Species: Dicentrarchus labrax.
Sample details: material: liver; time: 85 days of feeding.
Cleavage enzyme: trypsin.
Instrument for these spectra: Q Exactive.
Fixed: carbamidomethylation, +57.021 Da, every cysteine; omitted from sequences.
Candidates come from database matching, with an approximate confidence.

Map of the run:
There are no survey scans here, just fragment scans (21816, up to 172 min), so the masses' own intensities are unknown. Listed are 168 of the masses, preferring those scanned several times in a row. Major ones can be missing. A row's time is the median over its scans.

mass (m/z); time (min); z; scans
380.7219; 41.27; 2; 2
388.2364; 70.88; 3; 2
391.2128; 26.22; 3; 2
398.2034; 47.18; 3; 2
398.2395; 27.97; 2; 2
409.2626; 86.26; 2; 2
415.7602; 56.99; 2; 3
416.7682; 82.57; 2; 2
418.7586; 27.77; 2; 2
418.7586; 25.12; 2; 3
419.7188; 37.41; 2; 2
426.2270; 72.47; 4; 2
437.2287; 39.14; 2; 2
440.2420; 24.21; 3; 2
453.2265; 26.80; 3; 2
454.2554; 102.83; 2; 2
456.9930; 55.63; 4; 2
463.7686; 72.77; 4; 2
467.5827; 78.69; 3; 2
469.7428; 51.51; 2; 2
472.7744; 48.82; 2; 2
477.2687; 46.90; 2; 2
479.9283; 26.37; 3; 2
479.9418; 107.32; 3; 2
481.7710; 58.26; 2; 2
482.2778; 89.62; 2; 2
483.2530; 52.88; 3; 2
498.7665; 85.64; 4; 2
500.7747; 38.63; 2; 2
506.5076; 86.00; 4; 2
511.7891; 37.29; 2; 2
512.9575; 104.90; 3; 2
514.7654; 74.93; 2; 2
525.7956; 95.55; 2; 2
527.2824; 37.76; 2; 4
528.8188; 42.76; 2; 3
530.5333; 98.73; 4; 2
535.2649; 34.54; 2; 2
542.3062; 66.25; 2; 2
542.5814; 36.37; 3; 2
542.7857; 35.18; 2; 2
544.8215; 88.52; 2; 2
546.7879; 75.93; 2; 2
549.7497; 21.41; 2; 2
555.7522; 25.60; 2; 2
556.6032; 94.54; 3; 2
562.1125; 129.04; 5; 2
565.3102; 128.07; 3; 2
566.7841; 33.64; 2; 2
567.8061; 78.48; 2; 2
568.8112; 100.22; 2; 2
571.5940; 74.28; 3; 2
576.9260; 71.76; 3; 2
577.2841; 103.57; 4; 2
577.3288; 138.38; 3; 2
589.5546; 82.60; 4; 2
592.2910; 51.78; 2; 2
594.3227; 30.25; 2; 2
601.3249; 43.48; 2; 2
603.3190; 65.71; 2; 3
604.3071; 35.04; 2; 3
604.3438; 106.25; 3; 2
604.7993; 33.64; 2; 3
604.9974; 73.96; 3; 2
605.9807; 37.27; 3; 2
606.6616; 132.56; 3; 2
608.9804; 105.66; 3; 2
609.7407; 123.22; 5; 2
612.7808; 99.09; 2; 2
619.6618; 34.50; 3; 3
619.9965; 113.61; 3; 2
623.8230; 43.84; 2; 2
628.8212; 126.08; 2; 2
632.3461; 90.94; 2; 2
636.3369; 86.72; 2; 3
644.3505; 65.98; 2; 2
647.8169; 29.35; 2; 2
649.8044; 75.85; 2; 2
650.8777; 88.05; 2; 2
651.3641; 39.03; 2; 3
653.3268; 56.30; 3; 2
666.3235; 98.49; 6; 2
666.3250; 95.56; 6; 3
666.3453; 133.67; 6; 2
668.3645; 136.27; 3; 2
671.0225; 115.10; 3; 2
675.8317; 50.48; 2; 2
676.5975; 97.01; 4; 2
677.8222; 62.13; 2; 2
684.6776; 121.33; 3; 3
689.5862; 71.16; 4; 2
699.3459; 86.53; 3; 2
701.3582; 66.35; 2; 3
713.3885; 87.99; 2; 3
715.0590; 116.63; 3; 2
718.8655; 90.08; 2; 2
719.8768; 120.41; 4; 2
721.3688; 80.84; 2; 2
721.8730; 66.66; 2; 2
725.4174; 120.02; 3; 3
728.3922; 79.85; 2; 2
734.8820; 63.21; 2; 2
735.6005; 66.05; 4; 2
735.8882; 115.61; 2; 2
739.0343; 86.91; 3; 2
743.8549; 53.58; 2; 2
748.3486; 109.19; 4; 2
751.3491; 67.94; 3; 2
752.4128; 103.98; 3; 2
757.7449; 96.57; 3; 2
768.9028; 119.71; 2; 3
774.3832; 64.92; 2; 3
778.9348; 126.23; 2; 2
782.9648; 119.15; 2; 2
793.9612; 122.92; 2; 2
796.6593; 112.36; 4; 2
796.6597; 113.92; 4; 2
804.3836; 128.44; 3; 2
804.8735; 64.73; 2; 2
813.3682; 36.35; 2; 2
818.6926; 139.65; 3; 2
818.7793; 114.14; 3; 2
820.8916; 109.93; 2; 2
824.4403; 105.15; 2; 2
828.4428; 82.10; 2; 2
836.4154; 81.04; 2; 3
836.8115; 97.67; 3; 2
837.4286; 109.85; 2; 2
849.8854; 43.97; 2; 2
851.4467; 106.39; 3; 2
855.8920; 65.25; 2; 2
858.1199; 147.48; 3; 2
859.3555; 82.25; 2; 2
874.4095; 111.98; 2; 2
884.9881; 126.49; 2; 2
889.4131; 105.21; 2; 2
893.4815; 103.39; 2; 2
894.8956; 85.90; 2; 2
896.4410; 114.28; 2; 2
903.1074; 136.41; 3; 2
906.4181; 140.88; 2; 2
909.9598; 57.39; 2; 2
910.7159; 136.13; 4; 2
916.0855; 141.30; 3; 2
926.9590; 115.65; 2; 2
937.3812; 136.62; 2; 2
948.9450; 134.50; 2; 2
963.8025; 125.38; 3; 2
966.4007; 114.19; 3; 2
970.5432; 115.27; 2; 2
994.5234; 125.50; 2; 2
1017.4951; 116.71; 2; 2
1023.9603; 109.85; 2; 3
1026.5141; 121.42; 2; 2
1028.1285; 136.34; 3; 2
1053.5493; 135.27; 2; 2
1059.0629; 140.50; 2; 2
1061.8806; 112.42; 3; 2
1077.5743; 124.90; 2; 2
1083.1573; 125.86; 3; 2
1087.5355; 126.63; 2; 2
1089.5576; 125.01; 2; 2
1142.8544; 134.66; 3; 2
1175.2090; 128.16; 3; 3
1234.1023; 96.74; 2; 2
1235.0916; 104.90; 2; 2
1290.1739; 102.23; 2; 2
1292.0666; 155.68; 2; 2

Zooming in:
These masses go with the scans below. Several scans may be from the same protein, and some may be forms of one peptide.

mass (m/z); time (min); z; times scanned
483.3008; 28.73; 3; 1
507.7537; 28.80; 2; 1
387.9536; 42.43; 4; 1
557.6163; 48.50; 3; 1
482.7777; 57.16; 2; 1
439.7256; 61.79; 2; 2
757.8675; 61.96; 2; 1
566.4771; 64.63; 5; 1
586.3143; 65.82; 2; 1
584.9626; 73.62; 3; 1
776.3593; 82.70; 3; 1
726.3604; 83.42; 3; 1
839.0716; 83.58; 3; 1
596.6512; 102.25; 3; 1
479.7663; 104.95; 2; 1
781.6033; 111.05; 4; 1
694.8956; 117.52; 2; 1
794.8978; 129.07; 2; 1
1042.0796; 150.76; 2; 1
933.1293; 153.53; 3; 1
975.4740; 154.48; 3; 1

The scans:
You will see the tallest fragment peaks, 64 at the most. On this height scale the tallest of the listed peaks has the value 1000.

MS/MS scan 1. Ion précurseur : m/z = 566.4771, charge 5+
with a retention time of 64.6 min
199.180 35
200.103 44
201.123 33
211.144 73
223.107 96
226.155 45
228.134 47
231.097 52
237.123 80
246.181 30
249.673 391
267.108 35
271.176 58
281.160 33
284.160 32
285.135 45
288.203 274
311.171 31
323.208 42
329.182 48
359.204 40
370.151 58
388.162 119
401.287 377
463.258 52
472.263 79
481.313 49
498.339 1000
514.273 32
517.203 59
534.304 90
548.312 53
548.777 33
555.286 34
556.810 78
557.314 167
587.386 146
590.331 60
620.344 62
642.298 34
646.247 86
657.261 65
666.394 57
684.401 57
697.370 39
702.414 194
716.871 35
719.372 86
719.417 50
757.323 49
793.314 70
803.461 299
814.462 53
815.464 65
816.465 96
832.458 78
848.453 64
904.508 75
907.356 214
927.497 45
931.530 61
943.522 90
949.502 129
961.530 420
Peptide call: SYHEEFNPPKEPMKDDVTGEPLIR
Confidence: 0.90
Lower-ranked matches: n/a
Source protein: Adenylate kinase 2, mitochondrial (AK2, A0A8C4GWE1)
Annotated peaks: internal-VT = 201.123, internal-PL = 211.144, a2 = 223.107, internal-PK = 226.155, y4²⁺ = 249.673, internal-HE = 267.108, y2-NH3 = 271.176, y2 = 288.203, internal-PPK = 323.208, b3-H2O = 370.151, b3 = 388.162, y3 = 401.287, y4-NH3 = 481.313, y4 = 498.339, b4 = 517.203, b5 = 646.247, y6-H2O = 666.394, y6 = 684.401, b6 = 793.314, b7 = 907.356
Probably co-isolated: GLGTTDSVLIR, charge 2, m/z 566.32; its peaks: b3 = 228.134, b4 = 329.182, y5 = 587.386, y6 = 702.414, y7 = 803.461, y8 = 904.508, y9 = 961.530

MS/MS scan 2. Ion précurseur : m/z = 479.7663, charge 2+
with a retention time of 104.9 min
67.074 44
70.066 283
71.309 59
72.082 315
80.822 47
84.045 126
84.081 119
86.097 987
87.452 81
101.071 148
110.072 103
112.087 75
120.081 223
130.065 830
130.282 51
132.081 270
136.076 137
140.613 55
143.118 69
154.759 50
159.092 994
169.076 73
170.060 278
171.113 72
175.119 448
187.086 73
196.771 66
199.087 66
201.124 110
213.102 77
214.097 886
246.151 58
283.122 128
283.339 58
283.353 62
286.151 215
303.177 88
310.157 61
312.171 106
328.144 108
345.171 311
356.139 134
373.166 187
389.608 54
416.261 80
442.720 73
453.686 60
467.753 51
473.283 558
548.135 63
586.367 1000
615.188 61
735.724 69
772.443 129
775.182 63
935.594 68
Peptide call: WWLGLQR
Confidence: 0.99
Lower-ranked matches: n/a
Source protein: CMP-N-acetylneuraminate-beta-galactosamide-alpha-2,3-sialyltransferase 2 (st3gal8, A0A8P4GHT6)
Annotated peaks: immonium Q-NH3 = 84.045, immonium L/I = 86.097, immonium Q = 101.071, immonium R-NH3 = 112.087, internal-LG-CO = 143.118, immonium W = 159.092, internal-LG = 171.113, y1 = 175.119, y2-NH3 = 286.151, y2 = 303.177, a2 = 345.171, b2 = 373.166, y3 = 416.261, y4 = 473.283, y5 = 586.367, y6 = 772.443

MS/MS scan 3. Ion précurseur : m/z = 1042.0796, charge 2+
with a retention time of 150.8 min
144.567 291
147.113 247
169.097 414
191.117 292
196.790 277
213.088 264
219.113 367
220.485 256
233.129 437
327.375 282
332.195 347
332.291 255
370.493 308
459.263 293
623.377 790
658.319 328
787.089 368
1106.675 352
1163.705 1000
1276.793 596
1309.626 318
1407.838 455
Peptide call: TGVTGPYMLGTGLLVYLLSK
Confidence: 0.90
Lower-ranked matches: n/a
Source protein: ATP synthase subunit b (atp5pb, A0A8C4I1W6)
Annotated peaks: y1 = 147.113, y5 = 623.377, b7-H2O = 658.319, y10 = 1106.675, y11 = 1163.705, y12 = 1276.793, y13 = 1407.838

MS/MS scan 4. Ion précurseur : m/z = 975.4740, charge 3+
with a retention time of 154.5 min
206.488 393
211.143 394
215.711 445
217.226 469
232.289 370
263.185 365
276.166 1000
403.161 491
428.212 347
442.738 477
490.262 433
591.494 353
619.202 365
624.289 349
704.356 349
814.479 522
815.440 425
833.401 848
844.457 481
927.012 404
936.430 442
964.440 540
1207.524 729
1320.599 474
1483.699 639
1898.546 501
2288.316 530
Peptide call: EGVFQGLIPILNCYLENMEVDVDTR
Confidence: 0.90
Lower-ranked matches: n/a
Source protein: Glutamate--cysteine ligase (gclc, A0A8C4IC38)
Annotated peaks: internal-IP = 211.143, y2 = 276.166, y4 = 490.262, y6 = 704.356, y7 = 833.401, b8 = 844.457, y8 = 964.440, y10 = 1207.524, y11 = 1320.599

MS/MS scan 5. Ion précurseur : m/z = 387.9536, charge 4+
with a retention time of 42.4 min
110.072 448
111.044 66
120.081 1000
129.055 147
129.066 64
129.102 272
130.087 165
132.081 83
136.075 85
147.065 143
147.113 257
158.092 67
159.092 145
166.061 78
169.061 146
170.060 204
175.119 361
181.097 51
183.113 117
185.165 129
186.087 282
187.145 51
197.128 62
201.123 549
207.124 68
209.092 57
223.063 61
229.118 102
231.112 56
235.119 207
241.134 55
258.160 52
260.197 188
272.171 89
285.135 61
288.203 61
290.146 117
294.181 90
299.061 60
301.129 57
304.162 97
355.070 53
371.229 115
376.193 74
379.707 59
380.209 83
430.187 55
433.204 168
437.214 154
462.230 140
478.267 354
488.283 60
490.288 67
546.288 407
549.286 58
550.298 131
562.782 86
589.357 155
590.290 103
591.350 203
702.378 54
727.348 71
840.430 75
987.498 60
Peptide call: VLDPHFLHQTADR
Confidence: 0.99
Lower-ranked matches: n/a
Source protein: CMP-N-acetylneuraminate-beta-galactosamide-alpha-2,3-sialyltransferase 4 (st3gal4, A0A8C4GNI2)
Annotated peaks: immonium H = 110.072, immonium F = 120.081, y1-NH3 = 158.092, y1 = 175.119, y3²⁺ = 181.097, a2 = 185.165, y2 = 290.146, y4 = 462.230, y9²⁺ = 562.782, y5 = 590.290, y6 = 727.348, y7 = 840.430, y8 = 987.498

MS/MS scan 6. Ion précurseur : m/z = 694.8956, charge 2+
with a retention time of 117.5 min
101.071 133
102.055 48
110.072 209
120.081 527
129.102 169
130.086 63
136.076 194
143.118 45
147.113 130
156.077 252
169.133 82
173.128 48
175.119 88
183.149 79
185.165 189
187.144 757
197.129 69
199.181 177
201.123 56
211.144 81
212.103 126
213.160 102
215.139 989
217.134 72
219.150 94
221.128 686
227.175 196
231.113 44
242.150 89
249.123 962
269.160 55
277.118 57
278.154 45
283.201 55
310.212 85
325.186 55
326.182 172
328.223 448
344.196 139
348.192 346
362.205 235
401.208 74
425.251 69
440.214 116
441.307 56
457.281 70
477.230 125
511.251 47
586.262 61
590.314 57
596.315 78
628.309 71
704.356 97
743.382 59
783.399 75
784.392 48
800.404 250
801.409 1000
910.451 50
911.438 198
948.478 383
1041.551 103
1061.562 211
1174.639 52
Peptide call: TLILFPNIDAGSK
Confidence: 0.99
Lower-ranked matches: n/a
Source protein: Bifunctional UDP-N-acetylglucosamine 2-epimerase/N-acetylmannosamine kinase (gne, A0A8C4E0Z5)
Annotated peaks: immonium F = 120.081, y1-H2O = 129.102, y1-NH3 = 130.086, y1 = 147.113, a2 = 187.144, b2-H2O = 197.129, internal-LI-CO = 199.181, internal-PN = 212.103, b2 = 215.139, internal-LI = 227.175, b3-H2O = 310.212, internal-PNI = 325.186, b3 = 328.223, y4-H2O = 344.196, y4 = 362.205, y8²⁺ = 401.208, internal-PNID = 440.214, b4 = 441.307, y5 = 477.230, internal-PNIDA = 511.251, y6 = 590.314, y7 = 704.356, y8-H2O = 783.399, y8 = 801.409, y9 = 948.478, y10 = 1061.562, y11 = 1174.639

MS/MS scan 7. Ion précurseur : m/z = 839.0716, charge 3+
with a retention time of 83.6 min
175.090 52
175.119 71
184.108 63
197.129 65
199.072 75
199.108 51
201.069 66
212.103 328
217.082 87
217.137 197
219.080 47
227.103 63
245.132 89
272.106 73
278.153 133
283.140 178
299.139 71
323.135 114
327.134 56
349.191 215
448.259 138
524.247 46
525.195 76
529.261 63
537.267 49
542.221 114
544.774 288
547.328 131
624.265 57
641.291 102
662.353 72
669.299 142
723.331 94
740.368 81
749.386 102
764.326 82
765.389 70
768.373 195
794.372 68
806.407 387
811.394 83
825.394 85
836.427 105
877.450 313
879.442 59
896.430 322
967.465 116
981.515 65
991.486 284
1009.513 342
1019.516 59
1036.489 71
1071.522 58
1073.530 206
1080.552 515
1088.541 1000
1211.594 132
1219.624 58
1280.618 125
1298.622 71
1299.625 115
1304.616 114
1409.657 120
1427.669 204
Peptide call: LMTGEHVGALAMSEPNAGSDVVAMK
Confidence: 0.99
Lower-ranked matches: n/a
Source protein: Isovaleryl-CoA dehydrogenase, mitochondrial (ivd, A0A8C4HXF0)
Annotated peaks: internal-PN-CO = 184.108, internal-SE-H2O = 199.072, internal-EP-CO = 199.108, internal-MS-H2O = 201.069, internal-PN = 212.103, internal-SE = 217.082, a2 = 217.137, internal-MS = 219.080, internal-EP = 227.103, b2 = 245.132, y2 = 278.153, internal-PNA = 283.140, y3 = 349.191, y4 = 448.259, internal-PNAGSD = 542.221, y11²⁺ = 544.774, y5 = 547.328, y6 = 662.353, b6 = 669.299, y7 = 749.386, b7 = 768.373, y8 = 806.407, b8 = 825.394, y9 = 877.450, b9 = 896.430, a10 = 981.515, y10 = 991.486, b10 = 1009.513, y11-NH3 = 1071.522, b11 = 1080.552, y11 = 1088.541, b12 = 1211.594, b13-H2O = 1280.618, b13 = 1298.622, y13 = 1304.616, b14-H2O = 1409.657, b14 = 1427.669

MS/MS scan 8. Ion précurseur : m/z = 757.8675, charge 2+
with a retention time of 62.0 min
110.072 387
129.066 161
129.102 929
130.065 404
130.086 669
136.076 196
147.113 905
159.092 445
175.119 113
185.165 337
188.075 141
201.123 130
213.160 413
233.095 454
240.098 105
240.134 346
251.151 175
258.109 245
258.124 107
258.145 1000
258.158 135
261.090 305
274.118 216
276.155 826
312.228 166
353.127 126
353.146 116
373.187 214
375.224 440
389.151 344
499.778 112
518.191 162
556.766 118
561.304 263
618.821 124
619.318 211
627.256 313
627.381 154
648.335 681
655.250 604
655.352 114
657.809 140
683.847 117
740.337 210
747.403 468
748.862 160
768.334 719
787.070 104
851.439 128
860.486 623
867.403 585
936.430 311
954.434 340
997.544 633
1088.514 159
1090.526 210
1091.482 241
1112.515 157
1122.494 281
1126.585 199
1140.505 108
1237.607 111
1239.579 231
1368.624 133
Peptide call: MEQEHLVSWVEK
Confidence: 0.99
Lower-ranked matches: n/a
Source protein: ATP synthase subunit b (atp5pb, A0A8C4I1W6)
Annotated peaks: immonium H = 110.072, y1-H2O = 129.102, y1-NH3 = 130.086, y1 = 147.113, immonium W = 159.092, internal-LV-CO = 185.165, internal-LV = 213.160, a2 = 233.095, internal-EQ-H2O = 240.098, internal-HL = 251.151, internal-EQ = 258.109, y2-H2O = 258.145, b2 = 261.090, internal-SW = 274.118, y2 = 276.155, internal-VSW = 373.187, y3 = 375.224, b3 = 389.151, b4 = 518.191, y4 = 561.304, y10-H2O²⁺ = 618.821, y10-NH3²⁺ = 619.318, a5 = 627.256, y5 = 648.335, b5 = 655.250, a6 = 740.337, y6 = 747.403, parent-H2O²⁺ = 748.862, b6 = 768.334, y7 = 860.486, b7 = 867.403, b8-H2O = 936.430, b8 = 954.434, y8 = 997.544, a9 = 1112.515, b9-H2O = 1122.494, y9 = 1126.585, b9 = 1140.505, b10 = 1239.579, b11 = 1368.624

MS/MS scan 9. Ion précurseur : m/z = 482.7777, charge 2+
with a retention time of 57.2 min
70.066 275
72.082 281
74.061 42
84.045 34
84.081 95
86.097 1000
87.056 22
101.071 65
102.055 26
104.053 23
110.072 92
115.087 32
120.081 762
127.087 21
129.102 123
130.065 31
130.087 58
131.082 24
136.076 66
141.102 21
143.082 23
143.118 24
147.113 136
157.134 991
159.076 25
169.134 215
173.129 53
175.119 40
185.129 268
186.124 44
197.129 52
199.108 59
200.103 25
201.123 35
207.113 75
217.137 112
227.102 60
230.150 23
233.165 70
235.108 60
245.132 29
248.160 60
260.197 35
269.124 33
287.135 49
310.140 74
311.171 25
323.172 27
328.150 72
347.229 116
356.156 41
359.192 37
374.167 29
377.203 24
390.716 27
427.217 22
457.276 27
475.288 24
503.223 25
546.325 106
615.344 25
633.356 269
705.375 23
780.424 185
Peptide call: ALFSAQSIK
Confidence: 0.99
Lower-ranked matches: n/a
Source protein: Bifunctional UDP-N-acetylglucosamine 2-epimerase/N-acetylmannosamine kinase (gne, A0A8C4E0Z5)
Annotated peaks: immonium Q-NH3 = 84.045, immonium K-NH3 = 84.081, immonium L/I = 86.097, immonium Q = 101.071, immonium F = 120.081, y1-H2O = 129.102, y1-NH3 = 130.087, internal-SA-CO = 131.082, y1 = 147.113, a2 = 157.134, internal-SA = 159.076, internal-SI-CO = 173.129, b2 = 185.129, internal-AQ = 200.103, internal-SI = 201.123, internal-FS-CO = 207.113, internal-FS = 235.108, y2 = 260.197, internal-SAQ-H2O = 269.124, internal-SAQ = 287.135, y3 = 347.229, internal-SAQS = 374.167, y7²⁺ = 390.716, y4-H2O = 457.276, y4 = 475.288, y5 = 546.325, y6-H2O = 615.344, y6 = 633.356, y7 = 780.424

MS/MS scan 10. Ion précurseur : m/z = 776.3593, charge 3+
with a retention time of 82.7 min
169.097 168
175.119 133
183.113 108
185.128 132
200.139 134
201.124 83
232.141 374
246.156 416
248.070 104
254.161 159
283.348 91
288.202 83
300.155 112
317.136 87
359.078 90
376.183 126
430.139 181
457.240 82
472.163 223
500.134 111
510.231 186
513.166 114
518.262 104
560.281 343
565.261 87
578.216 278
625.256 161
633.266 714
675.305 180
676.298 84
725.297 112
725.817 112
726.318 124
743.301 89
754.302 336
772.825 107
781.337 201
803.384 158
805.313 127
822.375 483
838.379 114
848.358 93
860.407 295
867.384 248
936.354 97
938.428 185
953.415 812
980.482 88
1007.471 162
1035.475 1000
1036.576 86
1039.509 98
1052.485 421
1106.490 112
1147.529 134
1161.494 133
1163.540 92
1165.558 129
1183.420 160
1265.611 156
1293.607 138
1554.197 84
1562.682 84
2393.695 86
Peptide call: IASGQGSSCGQQLVMFDAQDAR picked at isotope +1
Confidence: 0.99
Lower-ranked matches: n/a
Source protein: Adenylyltransferase and sulfurtransferase MOCS3 (MOCS3, A0A8C4DKG5)
Annotated peaks: y1 = 175.119, b2 = 185.128, y2 = 246.156, b5 = 457.240, y5 = 560.281, y6 = 675.305, y7 = 822.375, b9 = 848.358, y8 = 953.415, y9 = 1052.485, b12 = 1161.494, y10 = 1165.558

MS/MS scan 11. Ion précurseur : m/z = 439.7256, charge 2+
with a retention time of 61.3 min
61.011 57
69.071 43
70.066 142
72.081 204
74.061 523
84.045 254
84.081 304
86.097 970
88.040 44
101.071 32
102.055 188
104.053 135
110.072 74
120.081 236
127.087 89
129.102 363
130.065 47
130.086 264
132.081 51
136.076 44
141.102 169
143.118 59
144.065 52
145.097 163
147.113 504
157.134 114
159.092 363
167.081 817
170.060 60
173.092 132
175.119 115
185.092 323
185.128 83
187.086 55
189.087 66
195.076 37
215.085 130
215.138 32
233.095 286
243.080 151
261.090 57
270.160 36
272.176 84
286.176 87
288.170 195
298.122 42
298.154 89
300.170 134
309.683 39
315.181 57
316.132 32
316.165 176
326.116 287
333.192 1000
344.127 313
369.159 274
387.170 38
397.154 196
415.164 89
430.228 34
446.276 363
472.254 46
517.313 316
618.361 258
Peptide call: EMTAIWK
Confidence: 0.98
Lower-ranked matches: n/a
Source protein: Chloride intracellular channel protein (clic4, A0A8C4DGH1)
Annotated peaks: immonium T = 74.061, immonium E-H2O = 84.045, immonium K-NH3 = 84.081, immonium L/I = 86.097, a1 = 102.055, immonium M = 104.053, y1-H2O = 129.102, y1-NH3 = 130.086, internal-TA-CO = 145.097, y1 = 147.113, internal-AI-CO = 157.134, immonium W = 159.092, internal-TA = 173.092, internal-AI = 185.128, a2 = 233.095, b2-H2O = 243.080, b2 = 261.090, internal-IW-CO = 272.176, internal-TAI = 286.176, internal-IW = 300.170, y5²⁺ = 309.683, y2-H2O = 315.181, y2-NH3 = 316.165, y2 = 333.192, b3-H2O = 344.127, b4-H2O = 415.164, y3 = 446.276, internal-TAIW = 472.254, y4 = 517.313, y5 = 618.361

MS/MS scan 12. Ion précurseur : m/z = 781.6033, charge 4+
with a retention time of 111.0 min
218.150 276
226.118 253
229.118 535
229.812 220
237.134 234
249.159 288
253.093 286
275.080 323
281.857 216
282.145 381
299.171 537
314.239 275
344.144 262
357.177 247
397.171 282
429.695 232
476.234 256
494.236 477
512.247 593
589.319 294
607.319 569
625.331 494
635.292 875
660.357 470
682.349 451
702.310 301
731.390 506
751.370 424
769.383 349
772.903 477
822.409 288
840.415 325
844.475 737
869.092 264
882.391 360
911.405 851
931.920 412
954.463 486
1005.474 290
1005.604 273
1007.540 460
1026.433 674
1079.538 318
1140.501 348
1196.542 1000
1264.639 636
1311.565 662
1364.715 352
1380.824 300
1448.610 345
Peptide call: HSLSSLGSANCFVDSLHDGIDFECNVSR
Confidence: 0.99
Lower-ranked matches: n/a
Source protein: Heat shock 70 kDa protein 14 (hspa14, A0A8P4K1N9)
Annotated peaks: internal-ID = 229.118, internal-HD = 253.093, internal-NC = 275.080, b5-H2O = 494.236, b5 = 512.247, b6-H2O = 607.319, b6 = 625.331, y5 = 635.292, b7 = 682.349, b8-H2O = 751.370, b8 = 769.383, b9-H2O = 822.409, b9 = 840.415, y15²⁺ = 882.391, y7 = 911.405, y16²⁺ = 931.920, b10 = 954.463, y8 = 1026.433, y10 = 1196.542, y11 = 1311.565, y12 = 1448.610

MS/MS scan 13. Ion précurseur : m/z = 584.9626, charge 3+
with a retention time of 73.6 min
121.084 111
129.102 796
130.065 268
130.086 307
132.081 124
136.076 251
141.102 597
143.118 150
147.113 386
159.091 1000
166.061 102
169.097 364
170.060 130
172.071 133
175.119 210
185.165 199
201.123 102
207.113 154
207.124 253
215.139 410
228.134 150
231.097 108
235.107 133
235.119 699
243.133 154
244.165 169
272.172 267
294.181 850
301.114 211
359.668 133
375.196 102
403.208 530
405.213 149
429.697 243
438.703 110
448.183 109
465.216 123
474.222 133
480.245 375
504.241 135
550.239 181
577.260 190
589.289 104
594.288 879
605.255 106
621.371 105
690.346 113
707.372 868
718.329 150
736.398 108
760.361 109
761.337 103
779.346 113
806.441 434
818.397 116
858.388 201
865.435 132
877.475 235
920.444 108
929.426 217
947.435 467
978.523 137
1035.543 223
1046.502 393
Peptide call: PAPHWEGTAVINGEFK
Confidence: 0.90
Lower-ranked matches: n/a
Source protein: thioredoxin-dependent peroxiredoxin (prdx4, A0A8J9RLU6)
Annotated peaks: y1-H2O = 129.102, y1-NH3 = 130.086, a2 = 141.102, y1 = 147.113, immonium W = 159.091, b2 = 169.097, internal-NG = 172.071, internal-PH-CO = 207.124, internal-IN = 228.134, internal-PH = 235.119, y2 = 294.181, internal-NGE = 301.114, b6²⁺ = 359.668, b4 = 403.208, y3-H2O = 405.213, b8-H2O²⁺ = 429.697, b8²⁺ = 438.703, internal-NGEF = 448.183, b9-H2O²⁺ = 465.216, b9²⁺ = 474.222, y4 = 480.245, internal-PHWE = 550.239, y5-NH3 = 577.260, b5 = 589.289, y5 = 594.288, y6-NH3 = 690.346, y6 = 707.372, b6 = 718.329, y7 = 806.441, b8-H2O = 858.388, y8 = 877.475, b9-H2O = 929.426, b9 = 947.435, y9 = 978.523, y10 = 1035.543, b10 = 1046.502

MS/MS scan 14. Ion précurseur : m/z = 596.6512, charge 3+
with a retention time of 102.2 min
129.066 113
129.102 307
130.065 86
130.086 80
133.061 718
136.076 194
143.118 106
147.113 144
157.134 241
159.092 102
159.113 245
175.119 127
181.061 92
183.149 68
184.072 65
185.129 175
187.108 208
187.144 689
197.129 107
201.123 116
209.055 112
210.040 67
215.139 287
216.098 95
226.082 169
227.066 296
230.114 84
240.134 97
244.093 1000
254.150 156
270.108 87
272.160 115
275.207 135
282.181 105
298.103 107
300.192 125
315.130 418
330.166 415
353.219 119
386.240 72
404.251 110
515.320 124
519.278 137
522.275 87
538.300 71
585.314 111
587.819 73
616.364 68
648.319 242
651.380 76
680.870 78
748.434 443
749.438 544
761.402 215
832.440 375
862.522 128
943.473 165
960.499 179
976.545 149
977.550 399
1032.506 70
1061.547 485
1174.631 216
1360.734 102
Peptide call: DQAISVLTQAIEDEKK
Confidence: 0.99
Lower-ranked matches: n/a
Source protein: ATP synthase subunit b (atp5pb, A0A8C4I1W6)
Annotated peaks: y1-H2O = 129.102, y1-NH3 = 130.086, y1 = 147.113, a2 = 216.098, b2-H2O = 226.082, b2-NH3 = 227.066, b2 = 244.093, internal-AIS-H2O = 254.150, internal-AIS = 272.160, y2 = 275.207, internal-ISV-H2O = 282.181, b3-NH3 = 298.103, internal-ISV = 300.192, b3 = 315.130, y3-H2O = 386.240, y3 = 404.251, y4 = 519.278, y9-H2O²⁺ = 522.275, y10²⁺ = 587.819, y5 = 648.319, y12²⁺ = 680.870, y6 = 761.402, y7 = 832.440, y8-NH3 = 943.473, y8 = 960.499, y9 = 1061.547, y10 = 1174.631, y12 = 1360.734
Probably co-isolated: TLDLPIYVTR, charge 2, m/z 595.84; its peaks: y1 = 175.119, b2 = 215.139, b3 = 330.166, y4 = 538.300, y5 = 651.380, y6 = 748.434, y8 = 976.545

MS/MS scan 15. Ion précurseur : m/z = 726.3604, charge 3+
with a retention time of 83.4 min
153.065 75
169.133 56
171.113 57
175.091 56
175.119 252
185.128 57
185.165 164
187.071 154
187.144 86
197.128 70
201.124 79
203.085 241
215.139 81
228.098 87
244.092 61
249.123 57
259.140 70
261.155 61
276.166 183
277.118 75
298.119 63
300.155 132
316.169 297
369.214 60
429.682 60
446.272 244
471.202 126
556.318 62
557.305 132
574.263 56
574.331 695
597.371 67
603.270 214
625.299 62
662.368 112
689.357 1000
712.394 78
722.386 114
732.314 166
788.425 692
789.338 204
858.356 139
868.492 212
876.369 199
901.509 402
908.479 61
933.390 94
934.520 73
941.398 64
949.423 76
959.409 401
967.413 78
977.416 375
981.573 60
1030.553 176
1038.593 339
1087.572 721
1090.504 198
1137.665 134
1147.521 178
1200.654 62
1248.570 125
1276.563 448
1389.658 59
Peptide call: RESTEEGSTLGELVDQGITR
Confidence: 0.99
Lower-ranked matches: n/a
Source protein: Small ribosomal subunit protein mS29 (dap3, A0A8P4GBG2)
Annotated peaks: internal-LG = 171.113, y1 = 175.119, internal-EG = 187.071, internal-TL-CO = 187.144, internal-TL-H2O = 197.128, internal-TL = 215.139, internal-DQ = 244.092, y2-NH3 = 259.140, y2 = 276.166, internal-LGE = 300.155, b8-H2O²⁺ = 429.682, y4 = 446.272, y5-H2O = 556.318, y5-NH3 = 557.305, b11²⁺ = 574.263, y5 = 574.331, b5 = 603.270, y6 = 689.357, b6 = 732.314, y7 = 788.425, b7 = 789.338, b8-H2O = 858.356, b8 = 876.369, y8 = 901.509, a9 = 949.423, b9-H2O = 959.409, b9 = 977.416, y9 = 1030.553, y10 = 1087.572, b10 = 1090.504, b11 = 1147.521, y11 = 1200.654, a12 = 1248.570, b12 = 1276.563, b13 = 1389.658
Probably co-isolated: MALVGLGVDHTVLK, charge 2, m/z 726.92; its peaks: b2 = 203.085, b3 = 316.169, y5 = 597.371, y6 = 712.394, y8 = 868.492, y9 = 981.573, y10 = 1038.593, y11 = 1137.665

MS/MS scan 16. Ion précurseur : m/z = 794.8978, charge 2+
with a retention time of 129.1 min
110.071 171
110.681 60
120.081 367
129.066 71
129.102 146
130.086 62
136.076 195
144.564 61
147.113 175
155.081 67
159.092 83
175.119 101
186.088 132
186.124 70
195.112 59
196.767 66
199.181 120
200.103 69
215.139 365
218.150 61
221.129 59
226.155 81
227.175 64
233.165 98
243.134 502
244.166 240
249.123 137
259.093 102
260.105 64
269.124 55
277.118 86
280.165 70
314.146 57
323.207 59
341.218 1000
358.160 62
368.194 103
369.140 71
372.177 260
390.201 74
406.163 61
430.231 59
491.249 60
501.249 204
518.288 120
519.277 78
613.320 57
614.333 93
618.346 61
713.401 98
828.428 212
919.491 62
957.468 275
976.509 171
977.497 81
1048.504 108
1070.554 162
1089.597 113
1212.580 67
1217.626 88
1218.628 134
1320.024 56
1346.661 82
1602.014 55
Peptide call: IEEFLEDVLCPPK
Confidence: 0.99
Lower-ranked matches: n/a
Source protein: Chloride intracellular channel protein (clic4, A0A8C4DGH1)
Annotated peaks: immonium F = 120.081, y1-H2O = 129.102, y1-NH3 = 130.086, y1 = 147.113, internal-PP = 195.112, a2 = 215.139, y2-H2O = 226.155, b2 = 243.134, y2 = 244.166, internal-EF-CO = 249.123, internal-EE = 259.093, internal-EF = 277.118, y3-H2O = 323.207, y3 = 341.218, internal-LED = 358.160, b3 = 372.177, internal-EFL = 390.201, internal-EEF = 406.163, y4 = 501.249, y5 = 614.333, y6 = 713.401, y7 = 828.428, y8 = 957.468, y9 = 1070.554, y10 = 1217.626, y11 = 1346.661

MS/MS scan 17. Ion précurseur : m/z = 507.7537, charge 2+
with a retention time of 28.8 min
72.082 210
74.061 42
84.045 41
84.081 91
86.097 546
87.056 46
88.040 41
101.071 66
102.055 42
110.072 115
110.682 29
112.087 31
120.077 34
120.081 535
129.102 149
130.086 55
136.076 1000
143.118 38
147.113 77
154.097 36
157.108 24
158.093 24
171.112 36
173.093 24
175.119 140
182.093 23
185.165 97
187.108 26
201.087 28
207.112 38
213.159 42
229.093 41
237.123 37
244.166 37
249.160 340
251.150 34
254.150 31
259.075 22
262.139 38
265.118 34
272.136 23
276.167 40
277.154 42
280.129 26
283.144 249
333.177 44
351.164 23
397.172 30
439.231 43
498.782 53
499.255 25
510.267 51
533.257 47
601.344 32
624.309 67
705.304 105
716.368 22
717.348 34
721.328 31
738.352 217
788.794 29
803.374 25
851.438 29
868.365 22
Peptide call: YLNNAYTR
Confidence: 0.99
Lower-ranked matches: n/a
Source protein: Chloride intracellular channel protein (clic4, A0A8C4DGH1)
Annotated peaks: immonium T = 74.061, immonium L/I = 86.097, immonium N = 87.056, immonium R-NH3 = 112.087, immonium Y = 136.076, y1-H2O = 157.108, y1-NH3 = 158.093, y1 = 175.119, internal-NN = 229.093, internal-YT-CO = 237.123, a2 = 249.160, internal-YT = 265.118, y2 = 276.167, b2 = 277.154, y3 = 439.231, y4 = 510.267, y5 = 624.309, b6-H2O = 721.328, y6 = 738.352, y7 = 851.438

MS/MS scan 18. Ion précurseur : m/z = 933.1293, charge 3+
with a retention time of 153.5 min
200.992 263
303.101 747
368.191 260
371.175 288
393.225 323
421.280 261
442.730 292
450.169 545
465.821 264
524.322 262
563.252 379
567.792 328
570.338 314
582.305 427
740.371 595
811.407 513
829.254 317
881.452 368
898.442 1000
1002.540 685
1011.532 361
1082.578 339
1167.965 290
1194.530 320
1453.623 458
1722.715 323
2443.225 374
Peptide call: YLYDQLATFCPIVMALSAASPFYR
Confidence: 0.90
Lower-ranked matches: n/a
Source protein: Glutamate--cysteine ligase (gclc, A0A8C4IC38)
Annotated peaks: internal-CPI = 371.175, y4 = 582.305, y6 = 740.371, y7 = 811.407, y8 = 898.442, y9 = 1011.532, y10 = 1082.578

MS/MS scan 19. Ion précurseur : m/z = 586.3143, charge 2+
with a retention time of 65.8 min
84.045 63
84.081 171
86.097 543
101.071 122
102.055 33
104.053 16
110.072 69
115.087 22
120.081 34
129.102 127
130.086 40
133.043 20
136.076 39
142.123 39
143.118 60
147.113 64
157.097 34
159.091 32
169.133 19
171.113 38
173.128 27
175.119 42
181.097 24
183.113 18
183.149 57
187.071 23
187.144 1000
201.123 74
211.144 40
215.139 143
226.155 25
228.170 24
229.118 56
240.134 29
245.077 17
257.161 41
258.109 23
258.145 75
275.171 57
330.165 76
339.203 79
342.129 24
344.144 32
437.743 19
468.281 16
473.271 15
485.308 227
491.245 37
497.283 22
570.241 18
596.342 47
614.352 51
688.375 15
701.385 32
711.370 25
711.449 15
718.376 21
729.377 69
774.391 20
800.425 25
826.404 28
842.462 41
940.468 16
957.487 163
Peptide call: TIDLDEPLQK
Confidence: 0.99
Lower-ranked matches: n/a
Source protein: Bifunctional UDP-N-acetylglucosamine 2-epimerase/N-acetylmannosamine kinase (gne, A0A8C4E0Z5)
Annotated peaks: immonium E-H2O = 84.045, immonium K-NH3 = 84.081, immonium L/I = 86.097, immonium Q = 101.071, immonium E = 102.055, y1-H2O = 129.102, y1-NH3 = 130.086, y1 = 147.113, internal-PL-CO = 183.149, a2 = 187.144, internal-ID-CO = 201.123, internal-PL = 211.144, b2 = 215.139, internal-ID = 229.118, internal-DE = 245.077, y2-H2O = 257.161, y2-NH3 = 258.145, y2 = 275.171, b3 = 330.165, internal-PLQ = 339.203, internal-DEP = 342.129, internal-DLD = 344.144, y4-NH3 = 468.281, y4 = 485.308, y5-H2O = 596.342, y5 = 614.352, y6-H2O = 711.370, y6 = 729.377, y7 = 842.462, y8-NH3 = 940.468, y8 = 957.487

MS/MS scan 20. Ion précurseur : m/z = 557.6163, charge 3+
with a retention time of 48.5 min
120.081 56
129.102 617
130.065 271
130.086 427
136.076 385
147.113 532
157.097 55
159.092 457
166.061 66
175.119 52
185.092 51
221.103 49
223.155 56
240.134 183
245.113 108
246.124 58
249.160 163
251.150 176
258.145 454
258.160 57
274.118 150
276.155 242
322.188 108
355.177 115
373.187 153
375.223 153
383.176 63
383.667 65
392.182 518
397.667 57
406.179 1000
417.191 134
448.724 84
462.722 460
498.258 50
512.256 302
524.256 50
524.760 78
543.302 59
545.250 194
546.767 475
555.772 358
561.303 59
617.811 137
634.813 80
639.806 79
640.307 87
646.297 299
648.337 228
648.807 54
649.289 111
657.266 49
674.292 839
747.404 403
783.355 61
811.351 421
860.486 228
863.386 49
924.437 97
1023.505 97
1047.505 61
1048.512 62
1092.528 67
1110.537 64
Compared with scan 8, the neutral mass is about 156.11 Da heavier. Recurring here: that scan's y1, y2, y3, y4, y5, y6 and y7. Moved by the same mass: that scan's b2 to 417.191 (b3 here), b3 to 545.250 (b4 here), b4 to 674.292 (b5 here), b5 to 811.351 (b6 here), b6 to 924.437 (b7 here).
Peptide call: RMEQEHLVSWVEK
Confidence: 0.99
Lower-ranked matches: n/a
Source protein: ATP synthase subunit b (atp5pb, A0A8C4I1W6)
Annotated peaks: y1-H2O = 129.102, y1-NH3 = 130.086, y1 = 147.113, immonium W = 159.092, internal-HL-CO = 223.155, internal-SW-CO = 246.124, internal-HL = 251.150, y2-H2O = 258.145, internal-SW = 274.118, y2 = 276.155, internal-VSW-H2O = 355.177, internal-VSW = 373.187, y3 = 375.223, b6-NH3²⁺ = 397.667, b6²⁺ = 406.179, b3 = 417.191, b7²⁺ = 462.722, b8²⁺ = 512.256, b4 = 545.250, b9-H2O²⁺ = 546.767, b9²⁺ = 555.772, y4 = 561.303, b10-H2O²⁺ = 639.806, b10-H2O²⁺ isotope = 640.307, a5 = 646.297, y5 = 648.337, b10²⁺ = 648.807, b5-NH3 = 657.266, b5 = 674.292, y6 = 747.404, a6 = 783.355, b6 = 811.351, y7 = 860.486, b7 = 924.437, b8 = 1023.505, b9-H2O = 1092.528, b9 = 1110.537

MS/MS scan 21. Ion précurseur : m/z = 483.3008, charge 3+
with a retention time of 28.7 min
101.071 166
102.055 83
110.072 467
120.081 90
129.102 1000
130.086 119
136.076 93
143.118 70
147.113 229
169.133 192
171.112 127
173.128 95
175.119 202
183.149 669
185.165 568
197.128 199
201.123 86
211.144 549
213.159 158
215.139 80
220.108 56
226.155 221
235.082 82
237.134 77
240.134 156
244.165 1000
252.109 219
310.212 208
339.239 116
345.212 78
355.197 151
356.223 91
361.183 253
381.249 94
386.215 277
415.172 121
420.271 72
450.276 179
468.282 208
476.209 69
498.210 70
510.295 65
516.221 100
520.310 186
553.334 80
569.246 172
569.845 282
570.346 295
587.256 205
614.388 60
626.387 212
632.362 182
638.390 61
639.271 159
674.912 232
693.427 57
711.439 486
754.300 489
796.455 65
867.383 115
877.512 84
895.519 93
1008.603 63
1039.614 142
Peptide call: no confident match

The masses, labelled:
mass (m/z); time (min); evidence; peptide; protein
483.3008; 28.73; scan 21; not assigned; -
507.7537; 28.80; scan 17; YLNNAYTR; clic4
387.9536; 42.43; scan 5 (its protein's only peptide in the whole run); VLDPHFLHQTADR; st3gal4 (rests on one peptide)
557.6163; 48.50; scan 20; RMEQEHLVSWVEK; atp5pb
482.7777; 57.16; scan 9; ALFSAQSIK; gne
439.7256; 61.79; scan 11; EMTAIWK; clic4
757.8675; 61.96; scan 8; MEQEHLVSWVEK; atp5pb
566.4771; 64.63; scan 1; SYHEEFNPPKEPMKDDVTGEPLIR; AK2
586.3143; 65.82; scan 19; TIDLDEPLQK; gne
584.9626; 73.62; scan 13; PAPHWEGTAVINGEFK; prdx4
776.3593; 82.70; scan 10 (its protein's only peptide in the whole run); IASGQGSSCGQQLVMFDAQDAR picked at isotope +1; MOCS3 (rests on one peptide)
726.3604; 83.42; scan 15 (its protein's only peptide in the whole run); RESTEEGSTLGELVDQGITR; dap3 (rests on one peptide)
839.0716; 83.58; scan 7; LMTGEHVGALAMSEPNAGSDVVAMK; ivd
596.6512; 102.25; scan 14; DQAISVLTQAIEDEKK; atp5pb
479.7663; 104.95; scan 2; WWLGLQR; st3gal8
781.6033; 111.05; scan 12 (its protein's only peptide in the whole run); HSLSSLGSANCFVDSLHDGIDFECNVSR; hspa14 (rests on one peptide)
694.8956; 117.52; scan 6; TLILFPNIDAGSK; gne
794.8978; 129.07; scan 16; IEEFLEDVLCPPK; clic4
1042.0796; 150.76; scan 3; TGVTGPYMLGTGLLVYLLSK; atp5pb
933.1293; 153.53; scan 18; YLYDQLATFCPIVMALSAASPFYR; gclc
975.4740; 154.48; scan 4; EGVFQGLIPILNCYLENMEVDVDTR; gclc

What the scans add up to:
- Scans 3, 8, 14 and 20: 4 peptides of ATP synthase subunit b (atp5pb, A0A8C4I1W6). These scans cover residues 67-86, 136-151 and 205-217 of its 252 residues.
- Scans 4 and 18: 2 peptides of Glutamate--cysteine ligase (gclc, A0A8C4IC38). These scans cover residues 265-288 and 531-555 of its 630 residues.
- Scans 6, 9 and 19: 3 peptides of Bifunctional UDP-N-acetylglucosamine 2-epimerase/N-acetylmannosamine kinase (gne, A0A8C4E0Z5). These scans cover residues 280-292, 409-418 and 720-728 of its 755 residues.
- Scans 11, 16 and 17: 3 peptides of Chloride intracellular channel protein (clic4, A0A8C4DGH1). These scans cover residues 90-102 and 212-226 of its 252 residues.